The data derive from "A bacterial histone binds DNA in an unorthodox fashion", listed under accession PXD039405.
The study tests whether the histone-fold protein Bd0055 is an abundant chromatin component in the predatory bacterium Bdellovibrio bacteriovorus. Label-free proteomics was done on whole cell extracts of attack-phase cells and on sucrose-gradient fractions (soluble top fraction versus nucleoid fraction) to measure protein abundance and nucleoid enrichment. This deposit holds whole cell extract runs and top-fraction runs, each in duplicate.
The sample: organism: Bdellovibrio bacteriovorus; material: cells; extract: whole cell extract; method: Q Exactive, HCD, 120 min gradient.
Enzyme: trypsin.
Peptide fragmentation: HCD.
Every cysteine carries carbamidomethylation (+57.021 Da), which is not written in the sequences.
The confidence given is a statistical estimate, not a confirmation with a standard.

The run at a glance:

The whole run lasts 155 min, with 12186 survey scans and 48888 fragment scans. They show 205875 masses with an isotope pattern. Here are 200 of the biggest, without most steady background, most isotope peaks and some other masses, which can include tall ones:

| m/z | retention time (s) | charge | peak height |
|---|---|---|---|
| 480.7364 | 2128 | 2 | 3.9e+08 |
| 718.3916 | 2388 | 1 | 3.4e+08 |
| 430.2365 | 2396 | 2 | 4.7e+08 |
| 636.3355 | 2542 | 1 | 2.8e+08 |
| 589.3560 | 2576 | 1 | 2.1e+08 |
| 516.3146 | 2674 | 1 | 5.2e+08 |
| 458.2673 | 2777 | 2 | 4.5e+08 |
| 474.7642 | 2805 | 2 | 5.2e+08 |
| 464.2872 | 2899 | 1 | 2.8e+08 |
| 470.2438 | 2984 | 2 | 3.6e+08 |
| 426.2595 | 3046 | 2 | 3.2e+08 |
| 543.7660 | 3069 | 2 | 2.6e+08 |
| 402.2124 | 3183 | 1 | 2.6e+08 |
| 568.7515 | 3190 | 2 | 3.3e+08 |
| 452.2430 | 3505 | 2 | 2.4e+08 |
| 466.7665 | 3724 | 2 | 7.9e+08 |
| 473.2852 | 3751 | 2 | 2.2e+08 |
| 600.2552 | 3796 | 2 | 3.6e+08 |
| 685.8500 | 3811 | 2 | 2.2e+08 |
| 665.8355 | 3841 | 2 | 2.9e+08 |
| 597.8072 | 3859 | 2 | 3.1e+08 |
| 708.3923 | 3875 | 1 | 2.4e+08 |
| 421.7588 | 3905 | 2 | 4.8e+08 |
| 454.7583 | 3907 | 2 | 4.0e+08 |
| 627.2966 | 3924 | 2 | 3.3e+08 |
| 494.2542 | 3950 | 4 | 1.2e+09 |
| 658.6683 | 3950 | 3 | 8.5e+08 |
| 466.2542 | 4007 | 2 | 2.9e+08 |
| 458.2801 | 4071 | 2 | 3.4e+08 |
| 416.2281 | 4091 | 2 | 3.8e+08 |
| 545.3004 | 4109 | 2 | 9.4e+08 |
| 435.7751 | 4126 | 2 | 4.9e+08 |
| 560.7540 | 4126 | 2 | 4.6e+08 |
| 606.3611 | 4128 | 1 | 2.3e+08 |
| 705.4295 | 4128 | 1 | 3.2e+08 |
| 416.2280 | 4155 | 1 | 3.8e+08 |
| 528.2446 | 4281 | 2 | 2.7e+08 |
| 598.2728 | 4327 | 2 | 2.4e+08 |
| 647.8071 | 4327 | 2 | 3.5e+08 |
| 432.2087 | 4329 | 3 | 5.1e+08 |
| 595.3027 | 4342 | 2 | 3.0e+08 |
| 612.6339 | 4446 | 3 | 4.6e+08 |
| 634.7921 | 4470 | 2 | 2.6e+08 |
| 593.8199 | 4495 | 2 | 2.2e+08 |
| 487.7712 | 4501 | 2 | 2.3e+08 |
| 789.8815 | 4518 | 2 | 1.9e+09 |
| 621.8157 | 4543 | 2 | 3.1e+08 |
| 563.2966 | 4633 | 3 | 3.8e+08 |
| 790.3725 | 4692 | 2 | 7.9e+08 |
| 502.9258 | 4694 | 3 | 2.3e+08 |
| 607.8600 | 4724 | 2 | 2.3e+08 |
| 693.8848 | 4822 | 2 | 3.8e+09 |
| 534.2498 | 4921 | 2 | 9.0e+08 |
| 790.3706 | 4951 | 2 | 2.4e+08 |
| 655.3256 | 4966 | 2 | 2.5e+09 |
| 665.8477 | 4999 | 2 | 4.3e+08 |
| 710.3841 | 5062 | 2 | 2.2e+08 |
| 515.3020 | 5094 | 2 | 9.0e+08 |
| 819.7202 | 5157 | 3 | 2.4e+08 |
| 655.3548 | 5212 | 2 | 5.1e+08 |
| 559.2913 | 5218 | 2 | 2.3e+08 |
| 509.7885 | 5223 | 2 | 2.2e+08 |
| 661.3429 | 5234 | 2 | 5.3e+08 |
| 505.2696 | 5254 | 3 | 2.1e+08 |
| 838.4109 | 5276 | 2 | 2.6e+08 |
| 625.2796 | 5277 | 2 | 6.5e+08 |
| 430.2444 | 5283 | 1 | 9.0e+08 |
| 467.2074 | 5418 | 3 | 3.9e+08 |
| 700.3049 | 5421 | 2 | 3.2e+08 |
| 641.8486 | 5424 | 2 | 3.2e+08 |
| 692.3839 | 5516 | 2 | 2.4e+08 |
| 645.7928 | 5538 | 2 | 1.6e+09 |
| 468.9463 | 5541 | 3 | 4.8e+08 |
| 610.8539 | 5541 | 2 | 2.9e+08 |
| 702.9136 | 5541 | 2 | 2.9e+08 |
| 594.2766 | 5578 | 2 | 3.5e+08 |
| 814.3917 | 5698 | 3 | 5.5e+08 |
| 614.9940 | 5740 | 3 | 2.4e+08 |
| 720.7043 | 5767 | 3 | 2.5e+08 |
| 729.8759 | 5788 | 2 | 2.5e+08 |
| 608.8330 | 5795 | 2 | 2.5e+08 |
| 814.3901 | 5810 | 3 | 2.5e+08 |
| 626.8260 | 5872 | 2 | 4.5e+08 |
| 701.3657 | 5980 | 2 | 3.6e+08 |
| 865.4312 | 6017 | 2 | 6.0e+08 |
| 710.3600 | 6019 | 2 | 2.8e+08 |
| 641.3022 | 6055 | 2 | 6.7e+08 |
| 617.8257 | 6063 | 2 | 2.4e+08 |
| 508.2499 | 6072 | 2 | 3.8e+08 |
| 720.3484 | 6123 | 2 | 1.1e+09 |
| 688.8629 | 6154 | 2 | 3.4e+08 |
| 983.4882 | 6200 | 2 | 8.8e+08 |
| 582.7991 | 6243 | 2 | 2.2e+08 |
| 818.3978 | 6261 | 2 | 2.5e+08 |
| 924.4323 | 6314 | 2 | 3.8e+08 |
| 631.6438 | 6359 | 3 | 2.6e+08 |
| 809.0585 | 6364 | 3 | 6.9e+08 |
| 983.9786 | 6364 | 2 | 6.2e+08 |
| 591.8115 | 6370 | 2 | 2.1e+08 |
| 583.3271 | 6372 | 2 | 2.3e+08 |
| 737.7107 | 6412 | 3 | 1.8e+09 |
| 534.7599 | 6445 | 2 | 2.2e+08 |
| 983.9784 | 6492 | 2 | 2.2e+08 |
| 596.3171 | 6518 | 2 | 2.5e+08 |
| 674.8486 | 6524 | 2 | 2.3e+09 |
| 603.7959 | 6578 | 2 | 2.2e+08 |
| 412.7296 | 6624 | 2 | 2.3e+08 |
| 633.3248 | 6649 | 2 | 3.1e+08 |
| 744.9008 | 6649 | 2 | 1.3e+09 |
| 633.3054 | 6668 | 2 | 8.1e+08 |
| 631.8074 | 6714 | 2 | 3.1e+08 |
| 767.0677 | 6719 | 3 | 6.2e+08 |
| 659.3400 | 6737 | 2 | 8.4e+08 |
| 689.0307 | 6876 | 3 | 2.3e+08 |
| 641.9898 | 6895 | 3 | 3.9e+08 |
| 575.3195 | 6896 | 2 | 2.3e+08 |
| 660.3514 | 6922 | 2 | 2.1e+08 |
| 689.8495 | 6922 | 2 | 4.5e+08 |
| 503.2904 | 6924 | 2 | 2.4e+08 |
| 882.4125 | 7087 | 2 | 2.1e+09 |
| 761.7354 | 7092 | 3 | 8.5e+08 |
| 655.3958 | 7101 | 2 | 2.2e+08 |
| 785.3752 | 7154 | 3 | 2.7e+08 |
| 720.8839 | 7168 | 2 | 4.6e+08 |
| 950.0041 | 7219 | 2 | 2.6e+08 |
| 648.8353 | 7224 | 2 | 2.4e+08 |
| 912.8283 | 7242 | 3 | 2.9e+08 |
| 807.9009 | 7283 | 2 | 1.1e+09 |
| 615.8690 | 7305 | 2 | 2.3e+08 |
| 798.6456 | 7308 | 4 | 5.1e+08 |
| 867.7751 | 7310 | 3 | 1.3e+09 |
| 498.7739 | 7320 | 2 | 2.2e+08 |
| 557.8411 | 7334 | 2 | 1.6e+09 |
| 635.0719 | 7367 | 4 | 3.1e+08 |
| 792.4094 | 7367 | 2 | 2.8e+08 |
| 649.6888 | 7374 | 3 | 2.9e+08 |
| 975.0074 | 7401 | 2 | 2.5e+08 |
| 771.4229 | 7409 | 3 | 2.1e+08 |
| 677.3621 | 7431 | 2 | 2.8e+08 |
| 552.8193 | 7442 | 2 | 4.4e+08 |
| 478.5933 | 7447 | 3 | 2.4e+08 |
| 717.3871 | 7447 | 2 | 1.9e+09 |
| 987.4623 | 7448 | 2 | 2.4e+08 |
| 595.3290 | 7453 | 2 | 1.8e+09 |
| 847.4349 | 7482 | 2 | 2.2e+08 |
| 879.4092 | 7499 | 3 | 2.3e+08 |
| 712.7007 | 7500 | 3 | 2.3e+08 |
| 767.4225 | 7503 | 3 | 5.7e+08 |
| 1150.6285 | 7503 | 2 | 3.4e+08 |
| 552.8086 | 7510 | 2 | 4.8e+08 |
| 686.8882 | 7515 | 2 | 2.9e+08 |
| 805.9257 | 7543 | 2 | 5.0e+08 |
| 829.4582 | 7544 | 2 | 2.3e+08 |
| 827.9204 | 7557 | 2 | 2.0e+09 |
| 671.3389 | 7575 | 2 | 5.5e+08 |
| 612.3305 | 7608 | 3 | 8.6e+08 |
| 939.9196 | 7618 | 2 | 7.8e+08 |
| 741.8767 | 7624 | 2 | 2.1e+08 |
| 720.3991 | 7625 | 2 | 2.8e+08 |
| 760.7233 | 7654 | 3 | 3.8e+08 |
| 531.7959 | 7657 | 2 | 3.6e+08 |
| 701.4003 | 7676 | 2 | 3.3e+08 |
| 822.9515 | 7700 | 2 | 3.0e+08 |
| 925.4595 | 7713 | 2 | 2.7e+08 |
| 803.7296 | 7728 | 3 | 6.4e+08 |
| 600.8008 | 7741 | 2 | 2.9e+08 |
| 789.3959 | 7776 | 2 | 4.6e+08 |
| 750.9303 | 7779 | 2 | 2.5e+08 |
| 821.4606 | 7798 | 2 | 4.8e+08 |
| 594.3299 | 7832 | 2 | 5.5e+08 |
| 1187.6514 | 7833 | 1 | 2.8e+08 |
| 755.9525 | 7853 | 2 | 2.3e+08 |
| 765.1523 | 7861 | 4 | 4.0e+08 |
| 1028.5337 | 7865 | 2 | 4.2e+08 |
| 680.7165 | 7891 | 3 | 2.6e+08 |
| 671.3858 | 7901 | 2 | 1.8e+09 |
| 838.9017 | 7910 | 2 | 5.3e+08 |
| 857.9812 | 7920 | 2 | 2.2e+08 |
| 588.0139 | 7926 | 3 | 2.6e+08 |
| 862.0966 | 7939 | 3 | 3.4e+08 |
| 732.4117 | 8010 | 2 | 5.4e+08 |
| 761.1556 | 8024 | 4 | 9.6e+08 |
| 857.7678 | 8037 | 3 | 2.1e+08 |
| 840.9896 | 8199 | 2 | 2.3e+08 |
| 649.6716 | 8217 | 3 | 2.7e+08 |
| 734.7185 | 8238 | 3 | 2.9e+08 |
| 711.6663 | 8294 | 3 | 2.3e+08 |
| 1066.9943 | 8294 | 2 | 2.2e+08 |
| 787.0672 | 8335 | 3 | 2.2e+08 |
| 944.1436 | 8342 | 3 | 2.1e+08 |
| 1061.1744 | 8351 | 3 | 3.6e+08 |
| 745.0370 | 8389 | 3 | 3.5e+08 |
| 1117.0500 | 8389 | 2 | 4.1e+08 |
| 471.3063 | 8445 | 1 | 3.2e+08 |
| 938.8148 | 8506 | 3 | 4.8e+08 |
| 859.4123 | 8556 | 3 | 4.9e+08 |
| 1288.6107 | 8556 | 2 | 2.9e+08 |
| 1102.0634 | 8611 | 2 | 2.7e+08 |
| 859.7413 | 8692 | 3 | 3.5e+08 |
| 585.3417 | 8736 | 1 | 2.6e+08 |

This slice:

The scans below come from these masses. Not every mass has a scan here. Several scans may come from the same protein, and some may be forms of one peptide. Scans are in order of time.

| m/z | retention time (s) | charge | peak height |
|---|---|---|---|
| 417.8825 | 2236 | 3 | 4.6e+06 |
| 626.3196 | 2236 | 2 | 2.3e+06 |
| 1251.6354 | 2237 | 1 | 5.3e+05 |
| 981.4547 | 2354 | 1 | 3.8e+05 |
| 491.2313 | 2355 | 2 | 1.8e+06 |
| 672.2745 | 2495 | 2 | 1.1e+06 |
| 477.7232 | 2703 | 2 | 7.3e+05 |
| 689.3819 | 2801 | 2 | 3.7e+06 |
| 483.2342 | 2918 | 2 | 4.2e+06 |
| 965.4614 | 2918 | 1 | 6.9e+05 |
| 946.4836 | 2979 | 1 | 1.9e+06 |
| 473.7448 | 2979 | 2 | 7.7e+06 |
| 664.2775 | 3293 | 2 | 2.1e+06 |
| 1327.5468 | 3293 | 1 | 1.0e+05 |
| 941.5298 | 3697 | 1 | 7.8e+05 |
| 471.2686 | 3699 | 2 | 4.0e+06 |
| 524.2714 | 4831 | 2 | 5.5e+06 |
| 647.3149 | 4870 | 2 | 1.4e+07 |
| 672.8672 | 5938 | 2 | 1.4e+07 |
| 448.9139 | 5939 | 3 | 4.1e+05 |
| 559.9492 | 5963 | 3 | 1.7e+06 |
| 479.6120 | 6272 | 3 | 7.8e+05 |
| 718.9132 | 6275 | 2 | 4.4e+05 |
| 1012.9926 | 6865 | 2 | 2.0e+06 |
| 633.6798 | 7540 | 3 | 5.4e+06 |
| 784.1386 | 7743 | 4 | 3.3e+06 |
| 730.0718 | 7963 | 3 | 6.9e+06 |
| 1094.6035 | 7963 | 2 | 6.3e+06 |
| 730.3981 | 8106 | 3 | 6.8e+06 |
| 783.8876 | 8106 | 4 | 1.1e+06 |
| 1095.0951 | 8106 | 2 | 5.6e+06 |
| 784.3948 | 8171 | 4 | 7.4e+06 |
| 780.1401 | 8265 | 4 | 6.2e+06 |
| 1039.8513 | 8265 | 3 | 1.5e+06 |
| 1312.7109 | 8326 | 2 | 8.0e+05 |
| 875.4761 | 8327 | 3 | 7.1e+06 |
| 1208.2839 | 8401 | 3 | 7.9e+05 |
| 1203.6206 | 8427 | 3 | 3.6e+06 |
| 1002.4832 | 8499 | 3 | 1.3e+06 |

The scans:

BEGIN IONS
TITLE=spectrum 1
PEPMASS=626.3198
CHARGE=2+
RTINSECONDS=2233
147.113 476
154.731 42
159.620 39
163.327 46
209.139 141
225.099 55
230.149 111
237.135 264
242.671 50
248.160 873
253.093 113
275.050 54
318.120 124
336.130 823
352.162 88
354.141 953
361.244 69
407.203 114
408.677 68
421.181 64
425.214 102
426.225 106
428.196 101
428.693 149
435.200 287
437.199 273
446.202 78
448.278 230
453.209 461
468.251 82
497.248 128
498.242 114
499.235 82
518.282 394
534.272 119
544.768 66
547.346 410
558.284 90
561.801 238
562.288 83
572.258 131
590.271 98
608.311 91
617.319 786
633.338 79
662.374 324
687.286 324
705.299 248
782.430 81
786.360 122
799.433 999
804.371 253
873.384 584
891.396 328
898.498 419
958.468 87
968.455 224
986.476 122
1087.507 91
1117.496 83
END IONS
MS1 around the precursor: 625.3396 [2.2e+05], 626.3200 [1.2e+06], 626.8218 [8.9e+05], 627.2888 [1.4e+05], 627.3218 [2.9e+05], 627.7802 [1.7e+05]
Putative IDs:
1. ESHVHDVSITK | high
Fragment matches:
y1	147.113
int HV-CO	209.139
int SH	225.099
y2-H2O	230.149
int HV	237.135
y2	248.160
int HD	253.093
b3-H2O	336.130
int VHD	352.162
b3	354.141
y3	361.244
a4	425.214
b4-H2O	435.200
b8-H2O 2+	437.199
b8 2+	446.202
y4	448.278
b4	453.209
y9 2+	518.282
y5	547.346
y10 2+	561.801
b5-H2O	572.258
b5	590.271
precursor-H2O 2+	617.319
y6	662.374
b6-H2O	687.286
b6	705.299
b7-H2O	786.360
y7	799.433
b7	804.371
b8-H2O	873.384
b8	891.396
y8	898.498
b9-H2O	986.476
b10-H2O	1087.507

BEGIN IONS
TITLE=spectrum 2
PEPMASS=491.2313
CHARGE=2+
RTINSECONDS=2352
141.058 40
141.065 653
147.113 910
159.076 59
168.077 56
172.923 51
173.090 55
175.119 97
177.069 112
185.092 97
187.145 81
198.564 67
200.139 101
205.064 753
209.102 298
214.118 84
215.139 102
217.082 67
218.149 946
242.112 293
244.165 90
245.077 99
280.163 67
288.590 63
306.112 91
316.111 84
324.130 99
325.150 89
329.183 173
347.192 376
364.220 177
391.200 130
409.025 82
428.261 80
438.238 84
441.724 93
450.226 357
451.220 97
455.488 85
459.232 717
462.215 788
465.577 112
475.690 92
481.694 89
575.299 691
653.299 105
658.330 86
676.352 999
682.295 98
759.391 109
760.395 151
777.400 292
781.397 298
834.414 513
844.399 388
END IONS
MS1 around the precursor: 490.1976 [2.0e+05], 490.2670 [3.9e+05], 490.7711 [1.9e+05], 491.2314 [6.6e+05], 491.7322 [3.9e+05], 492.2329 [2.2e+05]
Putative IDs:
1. M[+15.9949]GTTLDEAK | high
Fragment matches:
b2-CH4SO	141.065
y1	147.113
int GT	159.076
a2	177.069
int TL-CO	187.145
y2-H2O	200.139
b2	205.064
int TL	215.139
int DE-CO	217.082
y2	218.149
b3-CH4SO	242.112
int DE	245.077
b3	306.112
int DEA	316.111
y3-H2O	329.183
y3	347.192
precursor-CH4SO 2+	459.232
y4	462.215
y5	575.299
y6-H2O	658.330
y6	676.352
y7-H2O	759.391
y7	777.400
y8	834.414

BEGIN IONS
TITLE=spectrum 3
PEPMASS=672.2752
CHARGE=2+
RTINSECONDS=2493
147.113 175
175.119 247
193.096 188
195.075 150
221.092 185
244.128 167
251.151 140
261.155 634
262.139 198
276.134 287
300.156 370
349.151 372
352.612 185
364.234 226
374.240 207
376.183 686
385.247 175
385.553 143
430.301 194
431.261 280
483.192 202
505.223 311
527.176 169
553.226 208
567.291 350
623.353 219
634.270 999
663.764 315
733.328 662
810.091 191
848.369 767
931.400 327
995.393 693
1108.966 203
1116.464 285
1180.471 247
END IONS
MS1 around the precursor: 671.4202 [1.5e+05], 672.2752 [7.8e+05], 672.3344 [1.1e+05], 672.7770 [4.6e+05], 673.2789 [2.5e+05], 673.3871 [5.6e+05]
Putative IDs:
1. YGQM[+15.9949]DVEENDK | high
Fragment matches:
y1	147.113
a2	193.096
b2	221.092
y2-H2O	244.128
y2	262.139
b3	349.151
y3	376.183
y4	505.223
y9-H2O 2+	553.226
y5	634.270
precursor-NH3 2+	663.764
y6	733.328
y7	848.369
y8-CH4SO	931.400
y8	995.393
y10	1180.471

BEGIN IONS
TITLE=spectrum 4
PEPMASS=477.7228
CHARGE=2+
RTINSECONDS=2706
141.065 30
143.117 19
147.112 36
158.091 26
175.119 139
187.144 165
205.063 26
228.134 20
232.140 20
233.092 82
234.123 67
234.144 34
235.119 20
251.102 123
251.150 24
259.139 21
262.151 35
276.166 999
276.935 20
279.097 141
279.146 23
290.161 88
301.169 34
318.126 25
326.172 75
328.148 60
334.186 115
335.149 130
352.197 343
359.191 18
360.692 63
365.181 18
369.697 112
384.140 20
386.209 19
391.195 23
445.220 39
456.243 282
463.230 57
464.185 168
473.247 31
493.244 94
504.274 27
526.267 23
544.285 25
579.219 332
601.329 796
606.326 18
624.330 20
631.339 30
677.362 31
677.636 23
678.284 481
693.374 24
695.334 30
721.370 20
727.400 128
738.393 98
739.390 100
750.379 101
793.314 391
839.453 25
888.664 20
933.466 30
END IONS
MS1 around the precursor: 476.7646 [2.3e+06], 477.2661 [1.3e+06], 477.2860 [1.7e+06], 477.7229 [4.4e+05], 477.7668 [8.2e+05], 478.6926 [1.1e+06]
Putative IDs:
1. GM[+15.9949]GSLGAMSK | fairly high
Fragment matches:
b2-CH4SO	141.065
y1	147.112
b2	205.063
y2	234.144
y3	365.181
y5	493.244
y6	606.326
y8	750.379

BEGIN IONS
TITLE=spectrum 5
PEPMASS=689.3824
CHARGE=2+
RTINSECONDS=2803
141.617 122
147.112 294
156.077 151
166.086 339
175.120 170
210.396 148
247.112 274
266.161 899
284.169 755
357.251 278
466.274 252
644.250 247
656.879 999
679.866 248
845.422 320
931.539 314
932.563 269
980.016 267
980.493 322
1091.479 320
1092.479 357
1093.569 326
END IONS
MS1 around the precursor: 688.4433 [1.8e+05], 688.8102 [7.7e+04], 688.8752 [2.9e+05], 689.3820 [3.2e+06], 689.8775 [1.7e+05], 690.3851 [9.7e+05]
Putative IDs:
1. VM[+15.9949]AQHGGLGIIHK selected as M+1 | medium
Fragment matches:
y1	147.112
b2	247.112
y2-H2O	266.161
y2	284.169
y9 2+	466.274
precursor-CH4SO 2+	656.879
precursor-H2O 2+	679.866
y9	931.539
b10	980.493
b11	1093.569

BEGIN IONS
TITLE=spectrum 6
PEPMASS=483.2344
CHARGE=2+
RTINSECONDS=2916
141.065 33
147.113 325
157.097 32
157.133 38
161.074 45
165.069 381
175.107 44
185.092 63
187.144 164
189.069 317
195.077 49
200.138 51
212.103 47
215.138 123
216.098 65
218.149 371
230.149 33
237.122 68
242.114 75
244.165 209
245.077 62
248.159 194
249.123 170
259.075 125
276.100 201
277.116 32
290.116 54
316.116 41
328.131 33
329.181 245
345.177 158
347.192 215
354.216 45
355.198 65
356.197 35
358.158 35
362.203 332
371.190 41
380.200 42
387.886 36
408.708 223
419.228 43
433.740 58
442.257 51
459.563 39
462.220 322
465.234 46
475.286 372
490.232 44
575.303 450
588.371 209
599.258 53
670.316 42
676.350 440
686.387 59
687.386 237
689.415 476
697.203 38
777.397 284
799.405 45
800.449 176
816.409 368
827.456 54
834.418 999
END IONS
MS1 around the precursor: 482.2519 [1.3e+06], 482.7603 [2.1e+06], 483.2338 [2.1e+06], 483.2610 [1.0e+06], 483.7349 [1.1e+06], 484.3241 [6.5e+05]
Relative to scan 2, this peptide measures about 15.99 Da lighter. Shared peaks include scan 2's y1, y2, y3, y4, y5, y6, y7 and y8. Moved by the same mass: scan 2's b2 to 189.069, b3 to 290.116.
Putative IDs:
1. MGTTLDEAK | high
Fragment matches:
y1	147.113
a2	161.074
int TL-CO	187.144
b2	189.069
y2-H2O	200.138
int TL	215.138
y2	218.149
int DE	245.077
b3	290.116
int DEA	316.116
y3-H2O	329.181
y3	347.192
int LDE	358.158
y7-H2O 2+	380.200
y8-H2O 2+	408.708
y4	462.220
y5	575.303
y6	676.350
y7	777.397
y8-H2O	816.409
y8	834.418
Probably co-isolated: M[+15.9949]QTIINTK (2+), giving y2 248.159, b2 276.100, y3 362.203, y4 475.286, b4 490.232, y5 588.371, y6 689.415

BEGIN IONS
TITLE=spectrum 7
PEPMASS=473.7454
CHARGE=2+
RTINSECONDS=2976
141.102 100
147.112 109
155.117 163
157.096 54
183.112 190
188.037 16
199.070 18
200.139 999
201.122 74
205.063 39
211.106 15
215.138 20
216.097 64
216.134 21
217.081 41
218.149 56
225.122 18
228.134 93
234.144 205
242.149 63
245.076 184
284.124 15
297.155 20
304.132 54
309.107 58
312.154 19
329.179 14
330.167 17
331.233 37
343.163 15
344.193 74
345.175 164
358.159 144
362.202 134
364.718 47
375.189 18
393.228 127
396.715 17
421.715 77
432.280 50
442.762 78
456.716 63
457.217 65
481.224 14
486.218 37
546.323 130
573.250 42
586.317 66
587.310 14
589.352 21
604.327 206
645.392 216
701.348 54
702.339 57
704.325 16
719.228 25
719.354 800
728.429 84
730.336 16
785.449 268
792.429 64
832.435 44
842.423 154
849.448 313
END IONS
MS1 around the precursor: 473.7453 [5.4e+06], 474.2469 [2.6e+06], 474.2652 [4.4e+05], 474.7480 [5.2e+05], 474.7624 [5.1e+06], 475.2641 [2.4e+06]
Putative IDs:
1. NIDELQSK | high
Fragment matches:
y1	147.112
a2	200.139
b2-NH3	211.106
int QS	216.097
y2-H2O	216.134
int DE-CO	217.081
b2	228.134
y2	234.144
int LQ	242.149
int DE	245.076
int LQS	329.179
b3	343.163
y3-H2O	344.193
y3-NH3	345.175
int IDE	358.159
y3	362.202
int DELQ	486.218
y5-H2O	586.317
y5	604.327
y6-H2O	701.348
y6	719.354
y7	832.435

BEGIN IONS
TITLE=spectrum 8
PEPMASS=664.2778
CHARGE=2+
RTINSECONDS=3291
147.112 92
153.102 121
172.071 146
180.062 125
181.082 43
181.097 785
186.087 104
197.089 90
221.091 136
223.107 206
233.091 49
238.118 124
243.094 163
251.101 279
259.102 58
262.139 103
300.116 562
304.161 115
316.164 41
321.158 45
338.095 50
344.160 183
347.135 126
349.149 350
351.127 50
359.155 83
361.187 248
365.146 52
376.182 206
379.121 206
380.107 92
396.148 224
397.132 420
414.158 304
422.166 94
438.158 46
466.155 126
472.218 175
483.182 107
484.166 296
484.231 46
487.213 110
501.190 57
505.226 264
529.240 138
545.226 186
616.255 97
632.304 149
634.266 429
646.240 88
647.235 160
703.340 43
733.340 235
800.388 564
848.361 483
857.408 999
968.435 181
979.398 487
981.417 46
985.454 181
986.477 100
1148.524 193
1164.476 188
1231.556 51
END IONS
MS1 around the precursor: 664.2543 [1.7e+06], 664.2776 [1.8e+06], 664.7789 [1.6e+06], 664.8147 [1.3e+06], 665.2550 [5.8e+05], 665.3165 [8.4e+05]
Against scan 3, this peptide measures about 15.99 Da lighter. Shared peaks include that scan's b3, y1, y2, y3, y4, y5, y6 and y7. Shifted by that mass: that scan's y8 to 979.398, y10 to 1164.476.
Putative IDs:
1. YGQMDVEENDK | high
Fragment matches:
y1	147.112
b2	221.091
y2	262.139
a3	321.158
b3	349.149
y3-NH3	359.155
y3	376.182
y4-H2O	487.213
y4	505.226
y9-H2O 2+	545.226
y5-H2O	616.255
y5	634.266
y6	733.340
y7	848.361
y8	979.398
y10	1164.476

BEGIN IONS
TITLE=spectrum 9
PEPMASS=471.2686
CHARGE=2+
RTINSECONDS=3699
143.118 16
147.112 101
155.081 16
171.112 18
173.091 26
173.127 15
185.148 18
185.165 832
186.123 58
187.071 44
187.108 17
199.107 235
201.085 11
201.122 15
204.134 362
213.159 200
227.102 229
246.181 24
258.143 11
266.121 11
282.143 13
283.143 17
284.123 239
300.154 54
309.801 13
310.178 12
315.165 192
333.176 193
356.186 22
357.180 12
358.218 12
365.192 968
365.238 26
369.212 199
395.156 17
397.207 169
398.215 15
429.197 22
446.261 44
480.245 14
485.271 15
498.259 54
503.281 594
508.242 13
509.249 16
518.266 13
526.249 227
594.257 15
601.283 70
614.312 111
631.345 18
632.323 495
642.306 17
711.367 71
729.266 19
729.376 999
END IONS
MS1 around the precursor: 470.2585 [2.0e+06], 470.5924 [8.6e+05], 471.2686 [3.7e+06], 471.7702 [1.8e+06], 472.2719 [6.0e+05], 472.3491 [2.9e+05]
Putative IDs:
1. LVPEGIEGK | high
Fragment matches:
int GI-CO	143.118
y1	147.112
int GI	171.112
a2	185.165
y2-H2O	186.123
int EG	187.071
y2-NH3	187.108
int PE-CO	199.107
y2	204.134
b2	213.159
int PE	227.102
int EGI-H2O	282.143
int PEG	284.123
int EGI	300.154
y3-H2O	315.165
y3	333.176
y7-H2O 2+	356.186
y7 2+	365.192
int PEGI	397.207
int EGIE	429.197
y4	446.261
y5-H2O	485.271
y5	503.281
int PEGIE	526.249
y6-H2O	614.312
y6	632.323
y7-H2O	711.367
y7	729.376

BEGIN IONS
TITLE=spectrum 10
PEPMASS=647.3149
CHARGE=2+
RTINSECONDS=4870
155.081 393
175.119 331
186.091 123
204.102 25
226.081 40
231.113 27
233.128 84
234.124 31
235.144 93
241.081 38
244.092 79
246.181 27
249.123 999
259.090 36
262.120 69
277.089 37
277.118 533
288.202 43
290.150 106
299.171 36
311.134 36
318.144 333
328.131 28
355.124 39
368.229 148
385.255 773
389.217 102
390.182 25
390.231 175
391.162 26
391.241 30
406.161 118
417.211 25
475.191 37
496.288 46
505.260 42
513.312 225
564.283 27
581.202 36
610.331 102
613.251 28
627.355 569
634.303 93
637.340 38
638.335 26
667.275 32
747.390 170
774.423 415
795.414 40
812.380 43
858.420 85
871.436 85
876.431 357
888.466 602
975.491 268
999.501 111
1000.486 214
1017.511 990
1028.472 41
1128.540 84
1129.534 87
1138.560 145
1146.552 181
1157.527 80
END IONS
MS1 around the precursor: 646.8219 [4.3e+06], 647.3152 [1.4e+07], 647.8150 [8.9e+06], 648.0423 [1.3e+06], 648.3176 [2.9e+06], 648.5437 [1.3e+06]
Putative IDs:
1. FEENFNQPIR | high
Fragment matches:
y1	175.119
int EN-H2O	226.081
int NF-CO	234.124
int EE-H2O	241.081
int EN	244.092
a2	249.123
int EE	259.090
int NF	262.120
b2	277.118
y2	288.202
y3-NH3	368.229
y3	385.255
int ENF	391.162
b3	406.161
y4-NH3	496.288
y4	513.312
y5-NH3	610.331
y5	627.355
b5	667.275
y6	774.423
y7-NH3	871.436
y7	888.466
y8-H2O	999.501
y8-NH3	1000.486
y8	1017.511
y9-H2O	1128.540
y9-NH3	1129.534
y9	1146.552

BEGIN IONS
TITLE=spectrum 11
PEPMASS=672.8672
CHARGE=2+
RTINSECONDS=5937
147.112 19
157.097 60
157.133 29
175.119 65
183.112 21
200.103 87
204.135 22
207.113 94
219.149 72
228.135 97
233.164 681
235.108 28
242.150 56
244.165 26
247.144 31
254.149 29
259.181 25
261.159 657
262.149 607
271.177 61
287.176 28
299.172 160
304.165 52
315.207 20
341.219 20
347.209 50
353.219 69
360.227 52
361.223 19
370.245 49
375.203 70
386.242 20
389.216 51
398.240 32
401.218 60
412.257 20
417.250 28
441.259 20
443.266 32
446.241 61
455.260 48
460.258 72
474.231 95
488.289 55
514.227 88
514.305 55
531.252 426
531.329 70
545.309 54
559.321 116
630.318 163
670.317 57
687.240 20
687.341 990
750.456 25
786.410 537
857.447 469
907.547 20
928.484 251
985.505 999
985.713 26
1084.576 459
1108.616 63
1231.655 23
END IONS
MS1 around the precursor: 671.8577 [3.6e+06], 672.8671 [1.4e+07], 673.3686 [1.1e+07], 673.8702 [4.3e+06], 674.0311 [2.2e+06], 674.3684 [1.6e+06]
Putative IDs:
1. LFVGAAVGVGPDSR | high
Fragment matches:
int VG	157.097
y1	175.119
int GAA	200.103
int FV-CO	219.149
int VGA	228.135
a2	233.164
int AAV	242.150
int FV	247.144
int VGP	254.149
b2	261.159
y2	262.149
int VGAA	299.172
int FVG	304.165
b3	360.227
int FVGA	375.203
b4	417.250
y4	474.231
b5	488.289
y5-NH3	514.227
y5	531.252
a6	531.329
b6	559.321
y6	630.318
y7-NH3	670.317
y7	687.341
y8	786.410
y9	857.447
y10	928.484
y11	985.505
y12	1084.576

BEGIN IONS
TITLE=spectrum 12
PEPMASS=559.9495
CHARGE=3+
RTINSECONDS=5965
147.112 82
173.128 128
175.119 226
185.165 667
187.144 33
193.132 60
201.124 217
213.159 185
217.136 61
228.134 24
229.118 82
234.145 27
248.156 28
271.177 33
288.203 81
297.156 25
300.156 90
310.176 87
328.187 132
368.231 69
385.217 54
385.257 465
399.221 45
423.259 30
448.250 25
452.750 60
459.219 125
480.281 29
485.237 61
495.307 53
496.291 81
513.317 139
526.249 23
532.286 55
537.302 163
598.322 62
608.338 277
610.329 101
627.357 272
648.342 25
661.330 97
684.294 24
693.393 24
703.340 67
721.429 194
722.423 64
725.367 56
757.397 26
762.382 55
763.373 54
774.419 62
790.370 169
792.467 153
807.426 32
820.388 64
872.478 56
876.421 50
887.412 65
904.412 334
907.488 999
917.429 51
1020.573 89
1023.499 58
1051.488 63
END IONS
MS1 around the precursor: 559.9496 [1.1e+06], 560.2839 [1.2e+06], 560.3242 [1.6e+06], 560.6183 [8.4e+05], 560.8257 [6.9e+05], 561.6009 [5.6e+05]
Relative to scan 10, this peptide measures about 384.21 Da heavier. The peaks in common include scan 10's y1, y2, y3, y4, y5 and y6. Shifted by that mass: scan 10's b2 to 661.330 (b5 here), b3 to 790.370 (b6 here), b5 to 1051.488 (b8 here).
Putative IDs:
1. DLRFEENFNQPIR | high
Fragment matches:
y1	175.119
y3 2+	193.132
a2	201.124
b2	229.118
y2-NH3	271.177
y2	288.203
y3-NH3	368.231
b3	385.217
y3	385.257
y4-H2O	495.307
y4-NH3	496.291
y4	513.317
b8 2+	526.249
b4	532.286
y5-NH3	610.329
y5	627.357
b5	661.330
y11 2+	725.367
y6-NH3	757.397
a6	762.382
y6	774.419
b6	790.370
a7	876.421
b7	904.412
b8	1051.488

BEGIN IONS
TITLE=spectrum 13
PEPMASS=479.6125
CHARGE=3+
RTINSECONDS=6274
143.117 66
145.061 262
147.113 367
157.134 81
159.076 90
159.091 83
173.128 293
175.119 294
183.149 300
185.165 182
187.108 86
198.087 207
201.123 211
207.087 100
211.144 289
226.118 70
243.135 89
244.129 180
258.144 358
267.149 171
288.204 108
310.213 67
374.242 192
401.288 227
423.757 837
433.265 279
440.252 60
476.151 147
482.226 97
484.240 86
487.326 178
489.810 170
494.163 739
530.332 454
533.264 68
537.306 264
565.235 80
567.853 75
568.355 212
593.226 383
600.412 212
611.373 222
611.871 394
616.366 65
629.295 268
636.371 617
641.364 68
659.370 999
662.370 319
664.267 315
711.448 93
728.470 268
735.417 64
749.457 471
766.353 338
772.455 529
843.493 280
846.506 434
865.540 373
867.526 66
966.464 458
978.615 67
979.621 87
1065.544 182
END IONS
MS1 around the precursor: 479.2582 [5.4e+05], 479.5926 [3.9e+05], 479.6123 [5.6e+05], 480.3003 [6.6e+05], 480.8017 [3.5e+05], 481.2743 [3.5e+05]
Putative IDs:
1. GSASGVIHQLIGGLK | high
Fragment matches:
b2	145.061
y1	147.113
b3-H2O	198.087
y4	374.242
y8 2+	433.265
y5	487.326
y9 2+	489.810
y11 2+	567.853
y6	600.412
y12 2+	611.373
y7-NH3	711.448
y7	728.470
y8	865.540
y9	978.615
Probably co-isolated: ISGLVTVHFGYDK (3+), giving b2 201.123, b3 258.144, y4 482.226, y5 629.295, y6 766.353, y9 1065.544

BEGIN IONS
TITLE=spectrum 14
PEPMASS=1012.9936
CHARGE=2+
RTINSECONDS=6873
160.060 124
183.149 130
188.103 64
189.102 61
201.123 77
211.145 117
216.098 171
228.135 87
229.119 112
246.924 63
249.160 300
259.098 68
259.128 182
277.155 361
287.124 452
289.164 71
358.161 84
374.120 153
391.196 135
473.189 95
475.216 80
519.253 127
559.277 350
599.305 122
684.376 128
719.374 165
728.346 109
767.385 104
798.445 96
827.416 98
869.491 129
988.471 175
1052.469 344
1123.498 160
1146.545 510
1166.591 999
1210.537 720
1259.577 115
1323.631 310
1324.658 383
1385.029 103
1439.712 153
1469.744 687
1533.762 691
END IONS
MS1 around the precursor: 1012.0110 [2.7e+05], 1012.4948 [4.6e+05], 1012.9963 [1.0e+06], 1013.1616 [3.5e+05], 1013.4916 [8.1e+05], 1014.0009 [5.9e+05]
Putative IDs:
1. YLNTPIISAAM[+15.9949]DTVTENR | fairly high
Fragment matches:
a2	249.160
b2	277.155
y2	289.164
b3	391.196
b4-NH3	475.216
y4	519.253
b6-H2O	684.376
y6	719.374
y14 2+	767.385
b7-NH3	798.445
y9-CH4SO	988.471
y9	1052.469
y10	1123.498
y11-CH4SO	1146.545
y11	1210.537
y12	1323.631
y14	1533.762

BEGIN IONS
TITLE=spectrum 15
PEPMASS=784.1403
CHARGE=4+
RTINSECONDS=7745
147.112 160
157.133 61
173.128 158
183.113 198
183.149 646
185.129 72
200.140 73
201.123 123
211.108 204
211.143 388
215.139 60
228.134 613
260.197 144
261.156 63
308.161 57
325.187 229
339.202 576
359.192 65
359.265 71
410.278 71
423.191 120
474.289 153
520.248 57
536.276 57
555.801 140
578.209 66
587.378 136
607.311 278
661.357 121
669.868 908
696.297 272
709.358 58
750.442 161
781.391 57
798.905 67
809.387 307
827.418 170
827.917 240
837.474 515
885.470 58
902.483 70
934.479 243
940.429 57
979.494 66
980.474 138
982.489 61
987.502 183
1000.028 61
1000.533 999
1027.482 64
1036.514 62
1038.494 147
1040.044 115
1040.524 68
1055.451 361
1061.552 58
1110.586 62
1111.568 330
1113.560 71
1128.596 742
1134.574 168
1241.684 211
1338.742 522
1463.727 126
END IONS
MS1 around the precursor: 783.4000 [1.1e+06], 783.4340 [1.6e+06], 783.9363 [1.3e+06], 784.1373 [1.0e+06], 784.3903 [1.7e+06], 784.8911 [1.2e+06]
Putative IDs:
1. KYESGMIMDPITLGPDHLVEEAVALM[+15.9949]EK selected as M+1 | fairly high
Fragment matches:
y1	147.112
b3 2+	211.108
y3-CH4SO	359.192
y3	423.191
y4	536.276
y5	607.311
b6	696.297
a7	781.391
y14 2+	798.905
b7	809.387
y15 2+	827.418
y15 2+ isotope	827.917
y17-CH4SO 2+	902.483
y17 2+	934.479
b8	940.429
b19-H2O 2+	1040.524
b9	1055.451
y10	1134.574

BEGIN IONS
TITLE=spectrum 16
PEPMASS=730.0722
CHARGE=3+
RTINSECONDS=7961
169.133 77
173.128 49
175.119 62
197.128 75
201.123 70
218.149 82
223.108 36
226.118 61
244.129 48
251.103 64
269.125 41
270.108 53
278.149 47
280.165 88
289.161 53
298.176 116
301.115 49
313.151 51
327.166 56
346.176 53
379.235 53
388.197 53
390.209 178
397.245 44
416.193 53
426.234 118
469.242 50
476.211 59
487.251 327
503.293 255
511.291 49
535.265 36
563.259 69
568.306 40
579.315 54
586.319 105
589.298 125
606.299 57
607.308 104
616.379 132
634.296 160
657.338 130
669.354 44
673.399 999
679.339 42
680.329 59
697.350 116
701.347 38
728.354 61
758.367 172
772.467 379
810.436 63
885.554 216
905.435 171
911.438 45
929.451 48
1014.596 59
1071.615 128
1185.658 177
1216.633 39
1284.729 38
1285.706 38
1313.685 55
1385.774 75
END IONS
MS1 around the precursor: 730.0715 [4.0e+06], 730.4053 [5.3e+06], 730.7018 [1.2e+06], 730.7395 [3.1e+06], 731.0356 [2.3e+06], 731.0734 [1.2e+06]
Putative IDs:
1. YSISGVPVTVNGELVGILTNR | high
Fragment matches:
int VP-CO	169.133
int SI-CO	173.128
y1	175.119
int VP	197.128
int SI	201.123
a2	223.108
b2	251.103
int PVT-H2O	280.165
y2	289.161
int PVT	298.176
int NGE	301.115
b3-H2O	346.176
y3	390.209
int VPVT	397.245
y4	503.293
int PVTVNG	568.306
a6	579.315
b6-H2O	589.298
b6	607.308
y5	616.379
y6	673.399
y7	772.467
y8	885.554
y9	1014.596
y10	1071.615
y11	1185.658
y12	1284.729
y13	1385.774
Probably co-isolated: GSVPGGGFFAPPTIFGDVPGDAK (3+), giving y2 218.149, b3 244.129, y5 487.251, y6 586.319, y7 701.347, y8 758.367, y9 905.435

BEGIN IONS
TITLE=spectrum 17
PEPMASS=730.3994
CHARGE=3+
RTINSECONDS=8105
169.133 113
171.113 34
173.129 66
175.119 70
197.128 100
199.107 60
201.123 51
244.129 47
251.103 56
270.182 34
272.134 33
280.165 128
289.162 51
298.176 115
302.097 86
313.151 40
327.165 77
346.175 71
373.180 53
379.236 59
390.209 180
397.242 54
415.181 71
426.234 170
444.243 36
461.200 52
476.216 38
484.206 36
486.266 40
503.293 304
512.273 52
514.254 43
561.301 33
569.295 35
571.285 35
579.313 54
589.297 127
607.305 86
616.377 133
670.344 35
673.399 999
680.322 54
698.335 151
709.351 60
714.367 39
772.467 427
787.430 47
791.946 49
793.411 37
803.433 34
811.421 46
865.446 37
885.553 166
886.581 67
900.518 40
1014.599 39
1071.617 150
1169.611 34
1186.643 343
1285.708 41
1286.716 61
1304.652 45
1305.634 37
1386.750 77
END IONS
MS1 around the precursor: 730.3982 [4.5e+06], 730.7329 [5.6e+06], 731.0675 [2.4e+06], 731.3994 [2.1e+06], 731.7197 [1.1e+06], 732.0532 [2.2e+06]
Relative to scan 16, this peptide measures about 0.98 Da heavier. Recurring here: scan 16's y3, y4, y5, y6, y7, y8, y9 and y10. Moved by the same mass: that scan's y11 to 1186.643, y12 to 1285.708, y13 to 1386.750.
Putative IDs:
1. YSISGVPVTVN[+0.9840]GELVGILTNR | high
Fragment matches:
int VP-CO	169.133
int GI	171.113
int SI-CO	173.129
y1	175.119
int VP	197.128
int SI	201.123
int SGV	244.129
b2	251.103
int LVG	270.182
y2-NH3	272.134
int PVT-H2O	280.165
y2	289.162
int PVT	298.176
int N[+0.9840]GE	302.097
b3-H2O	346.175
y3-NH3	373.180
y3	390.209
int VPVT	397.242
int N[+0.9840]GEL	415.181
y4-NH3	486.266
y4	503.293
int PVTVN[+0.9840]	512.273
int PVTVN[+0.9840]G	569.295
a6	579.313
b6-H2O	589.297
b6	607.305
y5	616.377
y6	673.399
y7	772.467
y15 2+	791.946
b8	803.433
y8	885.553
y9	1014.599
y10	1071.617
y11-NH3	1169.611
y11	1186.643
y12	1285.708
y12 isotope	1286.716
y13	1386.750

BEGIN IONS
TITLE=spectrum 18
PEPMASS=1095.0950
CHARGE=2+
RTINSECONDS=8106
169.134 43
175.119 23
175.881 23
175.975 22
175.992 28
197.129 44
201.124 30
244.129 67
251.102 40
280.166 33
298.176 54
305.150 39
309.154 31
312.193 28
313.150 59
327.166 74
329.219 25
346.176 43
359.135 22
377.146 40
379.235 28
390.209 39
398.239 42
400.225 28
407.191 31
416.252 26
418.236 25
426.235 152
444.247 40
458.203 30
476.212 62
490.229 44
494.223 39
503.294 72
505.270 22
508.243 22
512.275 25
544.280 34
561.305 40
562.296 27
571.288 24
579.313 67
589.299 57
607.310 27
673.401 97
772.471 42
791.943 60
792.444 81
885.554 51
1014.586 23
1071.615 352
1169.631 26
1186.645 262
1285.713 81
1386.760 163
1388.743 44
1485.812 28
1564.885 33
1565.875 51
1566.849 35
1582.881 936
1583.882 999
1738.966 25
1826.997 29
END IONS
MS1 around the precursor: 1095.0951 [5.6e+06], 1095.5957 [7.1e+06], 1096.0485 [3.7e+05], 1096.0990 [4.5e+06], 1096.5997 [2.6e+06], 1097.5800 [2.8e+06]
Same neutral mass as scan 17, at another charge and at about the same time. Shared peaks include that scan's y7, y8, y9, y10, y11, y12, y13 and y15 2+.
Putative IDs:
1. YSISGVPVTVN[+0.9840]GELVGILTNR | high
Fragment matches:
int VP-CO	169.134
y1	175.119
int VP	197.129
int SI	201.124
int SGV	244.129
b2	251.102
int PVT-H2O	280.166
int PVT	298.176
b3-H2O	346.176
y3	390.209
b5-H2O	490.229
y4	503.294
b5	508.243
int PVTVN[+0.9840]	512.275
a6	579.313
b6-H2O	589.299
b6	607.310
y6	673.401
y7	772.471
y15 2+	791.943
y15 2+ isotope	792.444
y8	885.554
y9	1014.586
y10	1071.615
y11	1186.645
y12	1285.713
y13	1386.760
y14	1485.812
y15-H2O	1564.885
y15-H2O isotope	1565.875
y15	1582.881
y15 isotope	1583.882
y17	1738.966

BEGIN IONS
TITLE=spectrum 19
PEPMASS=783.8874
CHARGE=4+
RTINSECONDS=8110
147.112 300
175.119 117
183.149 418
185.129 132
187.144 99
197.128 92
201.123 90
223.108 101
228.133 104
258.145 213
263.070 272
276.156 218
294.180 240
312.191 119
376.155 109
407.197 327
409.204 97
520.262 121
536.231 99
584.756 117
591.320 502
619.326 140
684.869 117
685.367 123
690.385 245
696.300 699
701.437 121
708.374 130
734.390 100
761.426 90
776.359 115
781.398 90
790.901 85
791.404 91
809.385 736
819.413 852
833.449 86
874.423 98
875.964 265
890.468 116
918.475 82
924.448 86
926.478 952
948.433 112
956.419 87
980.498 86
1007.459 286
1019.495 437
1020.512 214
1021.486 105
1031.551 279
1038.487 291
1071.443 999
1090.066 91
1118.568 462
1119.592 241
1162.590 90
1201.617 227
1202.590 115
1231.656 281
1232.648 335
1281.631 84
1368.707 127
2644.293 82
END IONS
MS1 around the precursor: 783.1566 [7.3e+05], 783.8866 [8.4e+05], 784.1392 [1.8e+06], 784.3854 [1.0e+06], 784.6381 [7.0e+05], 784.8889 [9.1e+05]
Putative IDs:
1. KYESGMIM[+15.9949]DPITLGPDHLVEEAVALMEK | high
Fragment matches:
y1	147.112
int AL	185.129
y2-H2O	258.145
int M[+15.9949]D	263.070
y2	276.156
int PIT-H2O	294.180
int PIT	312.191
int IM[+15.9949]D	376.155
y3	407.197
b9 2+	536.231
b10 2+	584.756
y5	591.320
y12 2+	684.869
y12 2+ isotope	685.367
y6	690.385
b6	696.300
y7	761.426
y14 2+	790.901
y14 2+ isotope	791.404
b7	809.385
y15 2+	819.413
y16 2+	875.964
y8	890.468
y17 2+	926.478
b8	956.419
y9	1019.495
y19 2+	1031.551
b9	1071.443
y10	1118.568
y21 2+	1162.590
y11	1231.656
y12	1368.707

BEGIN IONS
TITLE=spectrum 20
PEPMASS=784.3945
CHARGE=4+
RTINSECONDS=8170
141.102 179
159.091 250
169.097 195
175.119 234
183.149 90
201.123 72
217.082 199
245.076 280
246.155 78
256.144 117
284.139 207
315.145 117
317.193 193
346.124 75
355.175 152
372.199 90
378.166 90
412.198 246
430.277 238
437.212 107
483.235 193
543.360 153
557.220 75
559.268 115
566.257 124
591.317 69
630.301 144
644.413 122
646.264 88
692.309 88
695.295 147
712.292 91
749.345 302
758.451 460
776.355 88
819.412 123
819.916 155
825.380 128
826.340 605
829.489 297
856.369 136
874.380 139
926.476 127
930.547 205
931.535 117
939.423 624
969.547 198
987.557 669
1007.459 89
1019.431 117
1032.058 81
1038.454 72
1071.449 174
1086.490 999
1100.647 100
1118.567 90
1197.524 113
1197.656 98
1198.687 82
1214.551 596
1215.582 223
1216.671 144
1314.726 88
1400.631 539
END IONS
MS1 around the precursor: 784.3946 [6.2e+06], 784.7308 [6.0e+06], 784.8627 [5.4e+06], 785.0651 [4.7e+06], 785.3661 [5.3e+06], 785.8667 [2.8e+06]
Putative IDs:
1. KYESGM[+15.9949]IMDPITLGPDHLVEEAVALMEK selected as M+2 | low
Fragment matches:
y5	591.317
b6	712.292
y15 2+	819.412
y15 2+ isotope	819.916
b7	825.380
y17 2+	926.476
b9	1071.449
y10	1118.567

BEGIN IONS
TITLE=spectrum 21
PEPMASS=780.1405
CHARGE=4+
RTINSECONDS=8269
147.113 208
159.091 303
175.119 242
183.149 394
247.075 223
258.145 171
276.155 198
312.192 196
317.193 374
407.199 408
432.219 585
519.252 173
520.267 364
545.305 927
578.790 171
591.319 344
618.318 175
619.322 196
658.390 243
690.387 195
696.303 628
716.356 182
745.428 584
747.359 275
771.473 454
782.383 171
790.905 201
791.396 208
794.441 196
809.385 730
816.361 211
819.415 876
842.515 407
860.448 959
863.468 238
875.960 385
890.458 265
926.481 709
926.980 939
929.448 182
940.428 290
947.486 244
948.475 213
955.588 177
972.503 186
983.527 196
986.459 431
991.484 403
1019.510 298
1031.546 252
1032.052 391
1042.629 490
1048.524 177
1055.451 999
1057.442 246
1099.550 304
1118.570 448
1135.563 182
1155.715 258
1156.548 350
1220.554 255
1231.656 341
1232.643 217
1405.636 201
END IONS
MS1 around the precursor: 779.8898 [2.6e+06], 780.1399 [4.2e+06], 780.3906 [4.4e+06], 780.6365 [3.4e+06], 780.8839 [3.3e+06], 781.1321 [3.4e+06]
Putative IDs:
1. KYESGMIMDPITLGPDHLVEEAVALMEK selected as M+1 | high
Fragment matches:
y1	147.113
y2-H2O	258.145
y2	276.155
int PIT	312.192
y3	407.199
y5	591.319
y6	690.387
b6	696.303
y14-NH3 2+	782.383
y14 2+	790.905
b7	809.385
y15 2+	819.415
y16 2+	875.960
y8	890.458
y17 2+	926.481
y17 2+ isotope	926.980
b8	940.428
b18-NH3 2+	991.484
y9	1019.510
y19 2+	1031.546
y19 2+ isotope	1032.052
b9	1055.451
y10	1118.570
y11	1231.656

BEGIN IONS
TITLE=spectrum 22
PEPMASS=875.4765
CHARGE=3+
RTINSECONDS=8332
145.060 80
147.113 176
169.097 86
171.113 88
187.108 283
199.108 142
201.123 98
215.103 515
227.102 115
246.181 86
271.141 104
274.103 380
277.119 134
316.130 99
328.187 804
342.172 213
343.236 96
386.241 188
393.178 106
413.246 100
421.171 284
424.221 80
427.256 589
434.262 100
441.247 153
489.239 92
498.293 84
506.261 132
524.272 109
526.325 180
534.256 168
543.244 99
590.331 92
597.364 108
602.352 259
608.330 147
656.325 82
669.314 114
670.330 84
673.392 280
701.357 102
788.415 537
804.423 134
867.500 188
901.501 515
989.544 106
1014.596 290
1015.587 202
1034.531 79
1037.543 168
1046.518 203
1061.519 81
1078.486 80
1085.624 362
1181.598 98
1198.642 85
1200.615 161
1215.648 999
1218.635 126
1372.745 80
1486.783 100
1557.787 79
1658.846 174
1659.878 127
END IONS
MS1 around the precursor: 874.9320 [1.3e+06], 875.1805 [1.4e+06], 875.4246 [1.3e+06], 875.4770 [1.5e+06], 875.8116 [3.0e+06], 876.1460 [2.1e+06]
Putative IDs:
1. DVIVVAGNVVTADGTQALLDAGAEVVK | high
Fragment matches:
y1	147.113
int VA	171.113
a2	187.108
int VT	201.123
b2	215.103
y2	246.181
int GNV	271.141
b3	328.187
b4	427.256
b5	526.325
b6	597.364
y6	602.352
y7	673.392
y8	788.415
b9	867.500
y9	901.501
y10	1014.596
y11	1085.624
y15	1486.783
y17	1658.846
Probably co-isolated: SGEFLPEIEEAISSLK (2+), giving b2 145.060, b3 274.103, b4 421.171, y4 434.262, b5 534.256, y11 1215.648

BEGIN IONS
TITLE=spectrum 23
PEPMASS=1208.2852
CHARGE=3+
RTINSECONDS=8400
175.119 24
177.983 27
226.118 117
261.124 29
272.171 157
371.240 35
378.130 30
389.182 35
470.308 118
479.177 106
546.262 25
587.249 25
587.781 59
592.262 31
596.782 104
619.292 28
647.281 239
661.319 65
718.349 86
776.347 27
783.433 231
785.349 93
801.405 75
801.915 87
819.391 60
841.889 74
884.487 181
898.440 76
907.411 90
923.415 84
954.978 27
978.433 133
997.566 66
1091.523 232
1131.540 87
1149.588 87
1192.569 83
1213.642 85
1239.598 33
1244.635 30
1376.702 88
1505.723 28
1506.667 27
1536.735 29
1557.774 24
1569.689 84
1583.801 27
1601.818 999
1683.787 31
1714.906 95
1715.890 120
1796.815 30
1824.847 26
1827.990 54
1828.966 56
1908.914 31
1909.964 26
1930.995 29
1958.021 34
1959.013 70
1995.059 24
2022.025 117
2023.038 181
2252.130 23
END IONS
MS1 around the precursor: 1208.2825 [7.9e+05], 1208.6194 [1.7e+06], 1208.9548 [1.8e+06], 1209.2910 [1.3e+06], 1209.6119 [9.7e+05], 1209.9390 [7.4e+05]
Putative IDs:
1. M[+15.9949]DREVPYALTFDDILLLPQYSEITPTDVVPR | high
Fragment matches:
y1	175.119
int PQ	226.118
int PY	261.124
y2	272.171
y3	371.240
int FDD	378.130
int PQY	389.182
y4	470.308
int TFDD	479.177
b9 2+	546.262
b10-H2O 2+	587.781
b10 2+	596.782
b5	647.281
b11-H2O 2+	661.319
b13-H2O 2+	776.347
y7	783.433
b13 2+	785.349
y14 2+	801.405
b14 2+	841.889
y8	884.487
b15 2+	898.440
b16 2+	954.978
b8	978.433
y9	997.566
b9	1091.523
b10	1192.569
y11	1213.642
y12	1376.702
b13	1569.689
y14-H2O	1583.801
y14	1601.818
y15	1714.906
y16	1827.990
b17-CH4SO	1958.021
b17-CH4SO isotope	1959.013
b17	2022.025
b17 isotope	2023.038

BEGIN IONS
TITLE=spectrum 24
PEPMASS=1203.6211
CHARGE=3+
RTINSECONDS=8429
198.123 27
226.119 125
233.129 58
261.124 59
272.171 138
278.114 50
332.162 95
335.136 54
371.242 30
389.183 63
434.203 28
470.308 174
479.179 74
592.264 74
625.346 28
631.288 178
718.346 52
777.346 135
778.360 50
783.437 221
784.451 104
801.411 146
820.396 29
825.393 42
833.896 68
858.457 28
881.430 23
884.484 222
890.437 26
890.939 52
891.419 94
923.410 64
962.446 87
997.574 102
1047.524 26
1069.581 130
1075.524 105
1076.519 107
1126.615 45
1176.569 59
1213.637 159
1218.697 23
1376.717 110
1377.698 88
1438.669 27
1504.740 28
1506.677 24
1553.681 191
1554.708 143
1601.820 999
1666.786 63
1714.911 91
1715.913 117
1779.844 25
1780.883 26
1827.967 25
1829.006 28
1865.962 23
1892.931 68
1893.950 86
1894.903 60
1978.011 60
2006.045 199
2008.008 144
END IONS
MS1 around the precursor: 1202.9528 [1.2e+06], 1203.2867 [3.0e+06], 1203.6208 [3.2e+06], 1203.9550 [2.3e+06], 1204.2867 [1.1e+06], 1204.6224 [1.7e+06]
Putative IDs:
1. MDREVPYALTFDDILLLPQYSEITPTDVVPR selected as M+2 | high
Fragment matches:
int PQ-CO	198.123
int PQ	226.119
int PY-CO	233.129
int PY	261.124
y2	272.171
int PYA	332.162
y3	371.242
int PQY	389.183
y4	470.308
int TFDD	479.179
b5	631.288
int PQYSEI	718.346
b13 2+	777.346
y7	783.437
y14 2+	801.411
b14-NH3 2+	825.393
b14 2+	833.896
b15-H2O 2+	881.430
y8	884.484
b15 2+	890.437
b15 2+ isotope	890.939
b7	891.419
b8	962.446
y9	997.574
a9	1047.524
b9	1075.524
b9 isotope	1076.519
y10	1126.615
b10	1176.569
y11	1213.637
y12	1376.717
b12	1438.669
y13	1504.740
b13	1553.681
y14	1601.820
b14	1666.786
y15	1714.911
y15 isotope	1715.913
b15	1779.844
y16	1827.967
b16	1892.931
b16 isotope	1893.950
b17	2006.045

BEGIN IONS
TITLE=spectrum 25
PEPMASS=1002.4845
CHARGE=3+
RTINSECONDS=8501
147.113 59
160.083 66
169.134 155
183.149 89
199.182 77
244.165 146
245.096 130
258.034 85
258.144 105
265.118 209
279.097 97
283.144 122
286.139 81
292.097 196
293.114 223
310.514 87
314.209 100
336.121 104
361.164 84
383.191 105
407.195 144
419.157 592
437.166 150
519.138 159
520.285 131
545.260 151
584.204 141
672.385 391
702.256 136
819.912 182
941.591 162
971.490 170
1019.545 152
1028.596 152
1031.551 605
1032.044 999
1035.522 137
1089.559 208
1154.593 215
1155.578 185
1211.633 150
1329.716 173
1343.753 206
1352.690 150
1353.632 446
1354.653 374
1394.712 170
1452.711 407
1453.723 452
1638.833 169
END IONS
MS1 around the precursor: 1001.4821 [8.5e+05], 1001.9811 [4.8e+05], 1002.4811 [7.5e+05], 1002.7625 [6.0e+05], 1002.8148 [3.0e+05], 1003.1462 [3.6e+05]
Putative IDs:
1. YESGM[+15.9949]IMDPITLGPDHLVEEAVALMEK selected as M+1 | fairly high
Fragment matches:
y1	147.113
y2-H2O	258.144
a2	265.118
int SGM[+15.9949]	292.097
b2	293.114
int LGPD	383.191
y3	407.195
b4-H2O	419.157
b4	437.166
y4	520.285
b5	584.204
y6-H2O	672.385
y19 2+	1031.551
y19 2+ isotope	1032.044
y21 2+	1154.593

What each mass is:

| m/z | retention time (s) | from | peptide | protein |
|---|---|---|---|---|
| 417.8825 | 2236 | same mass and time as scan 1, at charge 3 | ESHVHDVSITK | guaB |
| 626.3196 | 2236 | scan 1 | ESHVHDVSITK | guaB |
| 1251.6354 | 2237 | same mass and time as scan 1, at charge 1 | ESHVHDVSITK | guaB |
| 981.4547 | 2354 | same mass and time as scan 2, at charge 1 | M[+15.9949]GTTLDEAK | guaB |
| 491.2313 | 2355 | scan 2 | M[+15.9949]GTTLDEAK | guaB |
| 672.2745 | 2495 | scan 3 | YGQM[+15.9949]DVEENDK | guaB |
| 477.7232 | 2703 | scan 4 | GM[+15.9949]GSLGAMSK | guaB |
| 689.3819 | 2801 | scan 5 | VM[+15.9949]AQHGGLGIIHK selected as M+1 (uncertain) | guaB, if the peptide is right |
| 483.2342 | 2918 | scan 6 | MGTTLDEAK | guaB |
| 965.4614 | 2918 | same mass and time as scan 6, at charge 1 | MGTTLDEAK | guaB |
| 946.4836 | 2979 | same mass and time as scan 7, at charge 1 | NIDELQSK | guaB |
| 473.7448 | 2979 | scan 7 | NIDELQSK | guaB |
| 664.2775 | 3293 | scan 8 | YGQMDVEENDK | guaB |
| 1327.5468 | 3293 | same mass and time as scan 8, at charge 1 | YGQMDVEENDK | guaB |
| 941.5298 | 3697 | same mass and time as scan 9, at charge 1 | LVPEGIEGK | guaB |
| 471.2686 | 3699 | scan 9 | LVPEGIEGK | guaB |
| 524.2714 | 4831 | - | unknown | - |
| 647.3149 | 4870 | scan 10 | FEENFNQPIR | guaB |
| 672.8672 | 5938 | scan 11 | LFVGAAVGVGPDSR | guaB |
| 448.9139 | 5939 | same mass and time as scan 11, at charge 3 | LFVGAAVGVGPDSR | guaB |
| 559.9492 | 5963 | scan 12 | DLRFEENFNQPIR | guaB |
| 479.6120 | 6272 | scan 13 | GSASGVIHQLIGGLK | guaB |
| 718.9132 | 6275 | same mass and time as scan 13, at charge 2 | GSASGVIHQLIGGLK | guaB |
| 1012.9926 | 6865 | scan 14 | YLNTPIISAAM[+15.9949]DTVTENR | guaB |
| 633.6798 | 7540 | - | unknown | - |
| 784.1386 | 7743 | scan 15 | KYESGMIMDPITLGPDHLVEEAVALM[+15.9949]EK selected as M+1 | guaB |
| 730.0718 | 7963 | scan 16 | YSISGVPVTVNGELVGILTNR | guaB |
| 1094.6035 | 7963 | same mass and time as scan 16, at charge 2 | YSISGVPVTVNGELVGILTNR | guaB |
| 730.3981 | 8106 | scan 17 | YSISGVPVTVN[+0.9840]GELVGILTNR | guaB |
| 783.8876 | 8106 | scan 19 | KYESGMIM[+15.9949]DPITLGPDHLVEEAVALMEK | guaB |
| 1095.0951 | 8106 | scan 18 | YSISGVPVTVN[+0.9840]GELVGILTNR | guaB |
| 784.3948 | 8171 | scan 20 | KYESGM[+15.9949]IMDPITLGPDHLVEEAVALMEK selected as M+2 (uncertain) | guaB, if the peptide is right |
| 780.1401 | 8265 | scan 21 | KYESGMIMDPITLGPDHLVEEAVALMEK selected as M+1 | guaB |
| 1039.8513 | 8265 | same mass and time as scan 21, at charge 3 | KYESGMIMDPITLGPDHLVEEAVALMEK selected as M+1 | guaB |
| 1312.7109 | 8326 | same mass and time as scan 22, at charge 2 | DVIVVAGNVVTADGTQALLDAGAEVVK | guaB |
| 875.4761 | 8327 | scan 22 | DVIVVAGNVVTADGTQALLDAGAEVVK | guaB |
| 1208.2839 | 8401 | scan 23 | M[+15.9949]DREVPYALTFDDILLLPQYSEITPTDVVPR | guaB |
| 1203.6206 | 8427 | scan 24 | MDREVPYALTFDDILLLPQYSEITPTDVVPR selected as M+2 | guaB |
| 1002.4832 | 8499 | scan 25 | YESGM[+15.9949]IMDPITLGPDHLVEEAVALMEK selected as M+1 | guaB |

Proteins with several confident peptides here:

- Scans 1, 2, 3, 4, 6, 7, 8, 9, 10, 11, 12, 13, 14, 15, 16, 17, 18, 19, 21, 22, 23, 24 and 25: 16 peptides of Inosine-5'-monophosphate dehydrogenase (guaB, Q6MLD1). These scans cover residues 1-31, 39-56, 88-149, 162-170, 216-229, 268-294, 385-394, 400-419, 424-438, 448-455 and 468-478 of its 487 residues. Scans 5 and 20 may belong here too.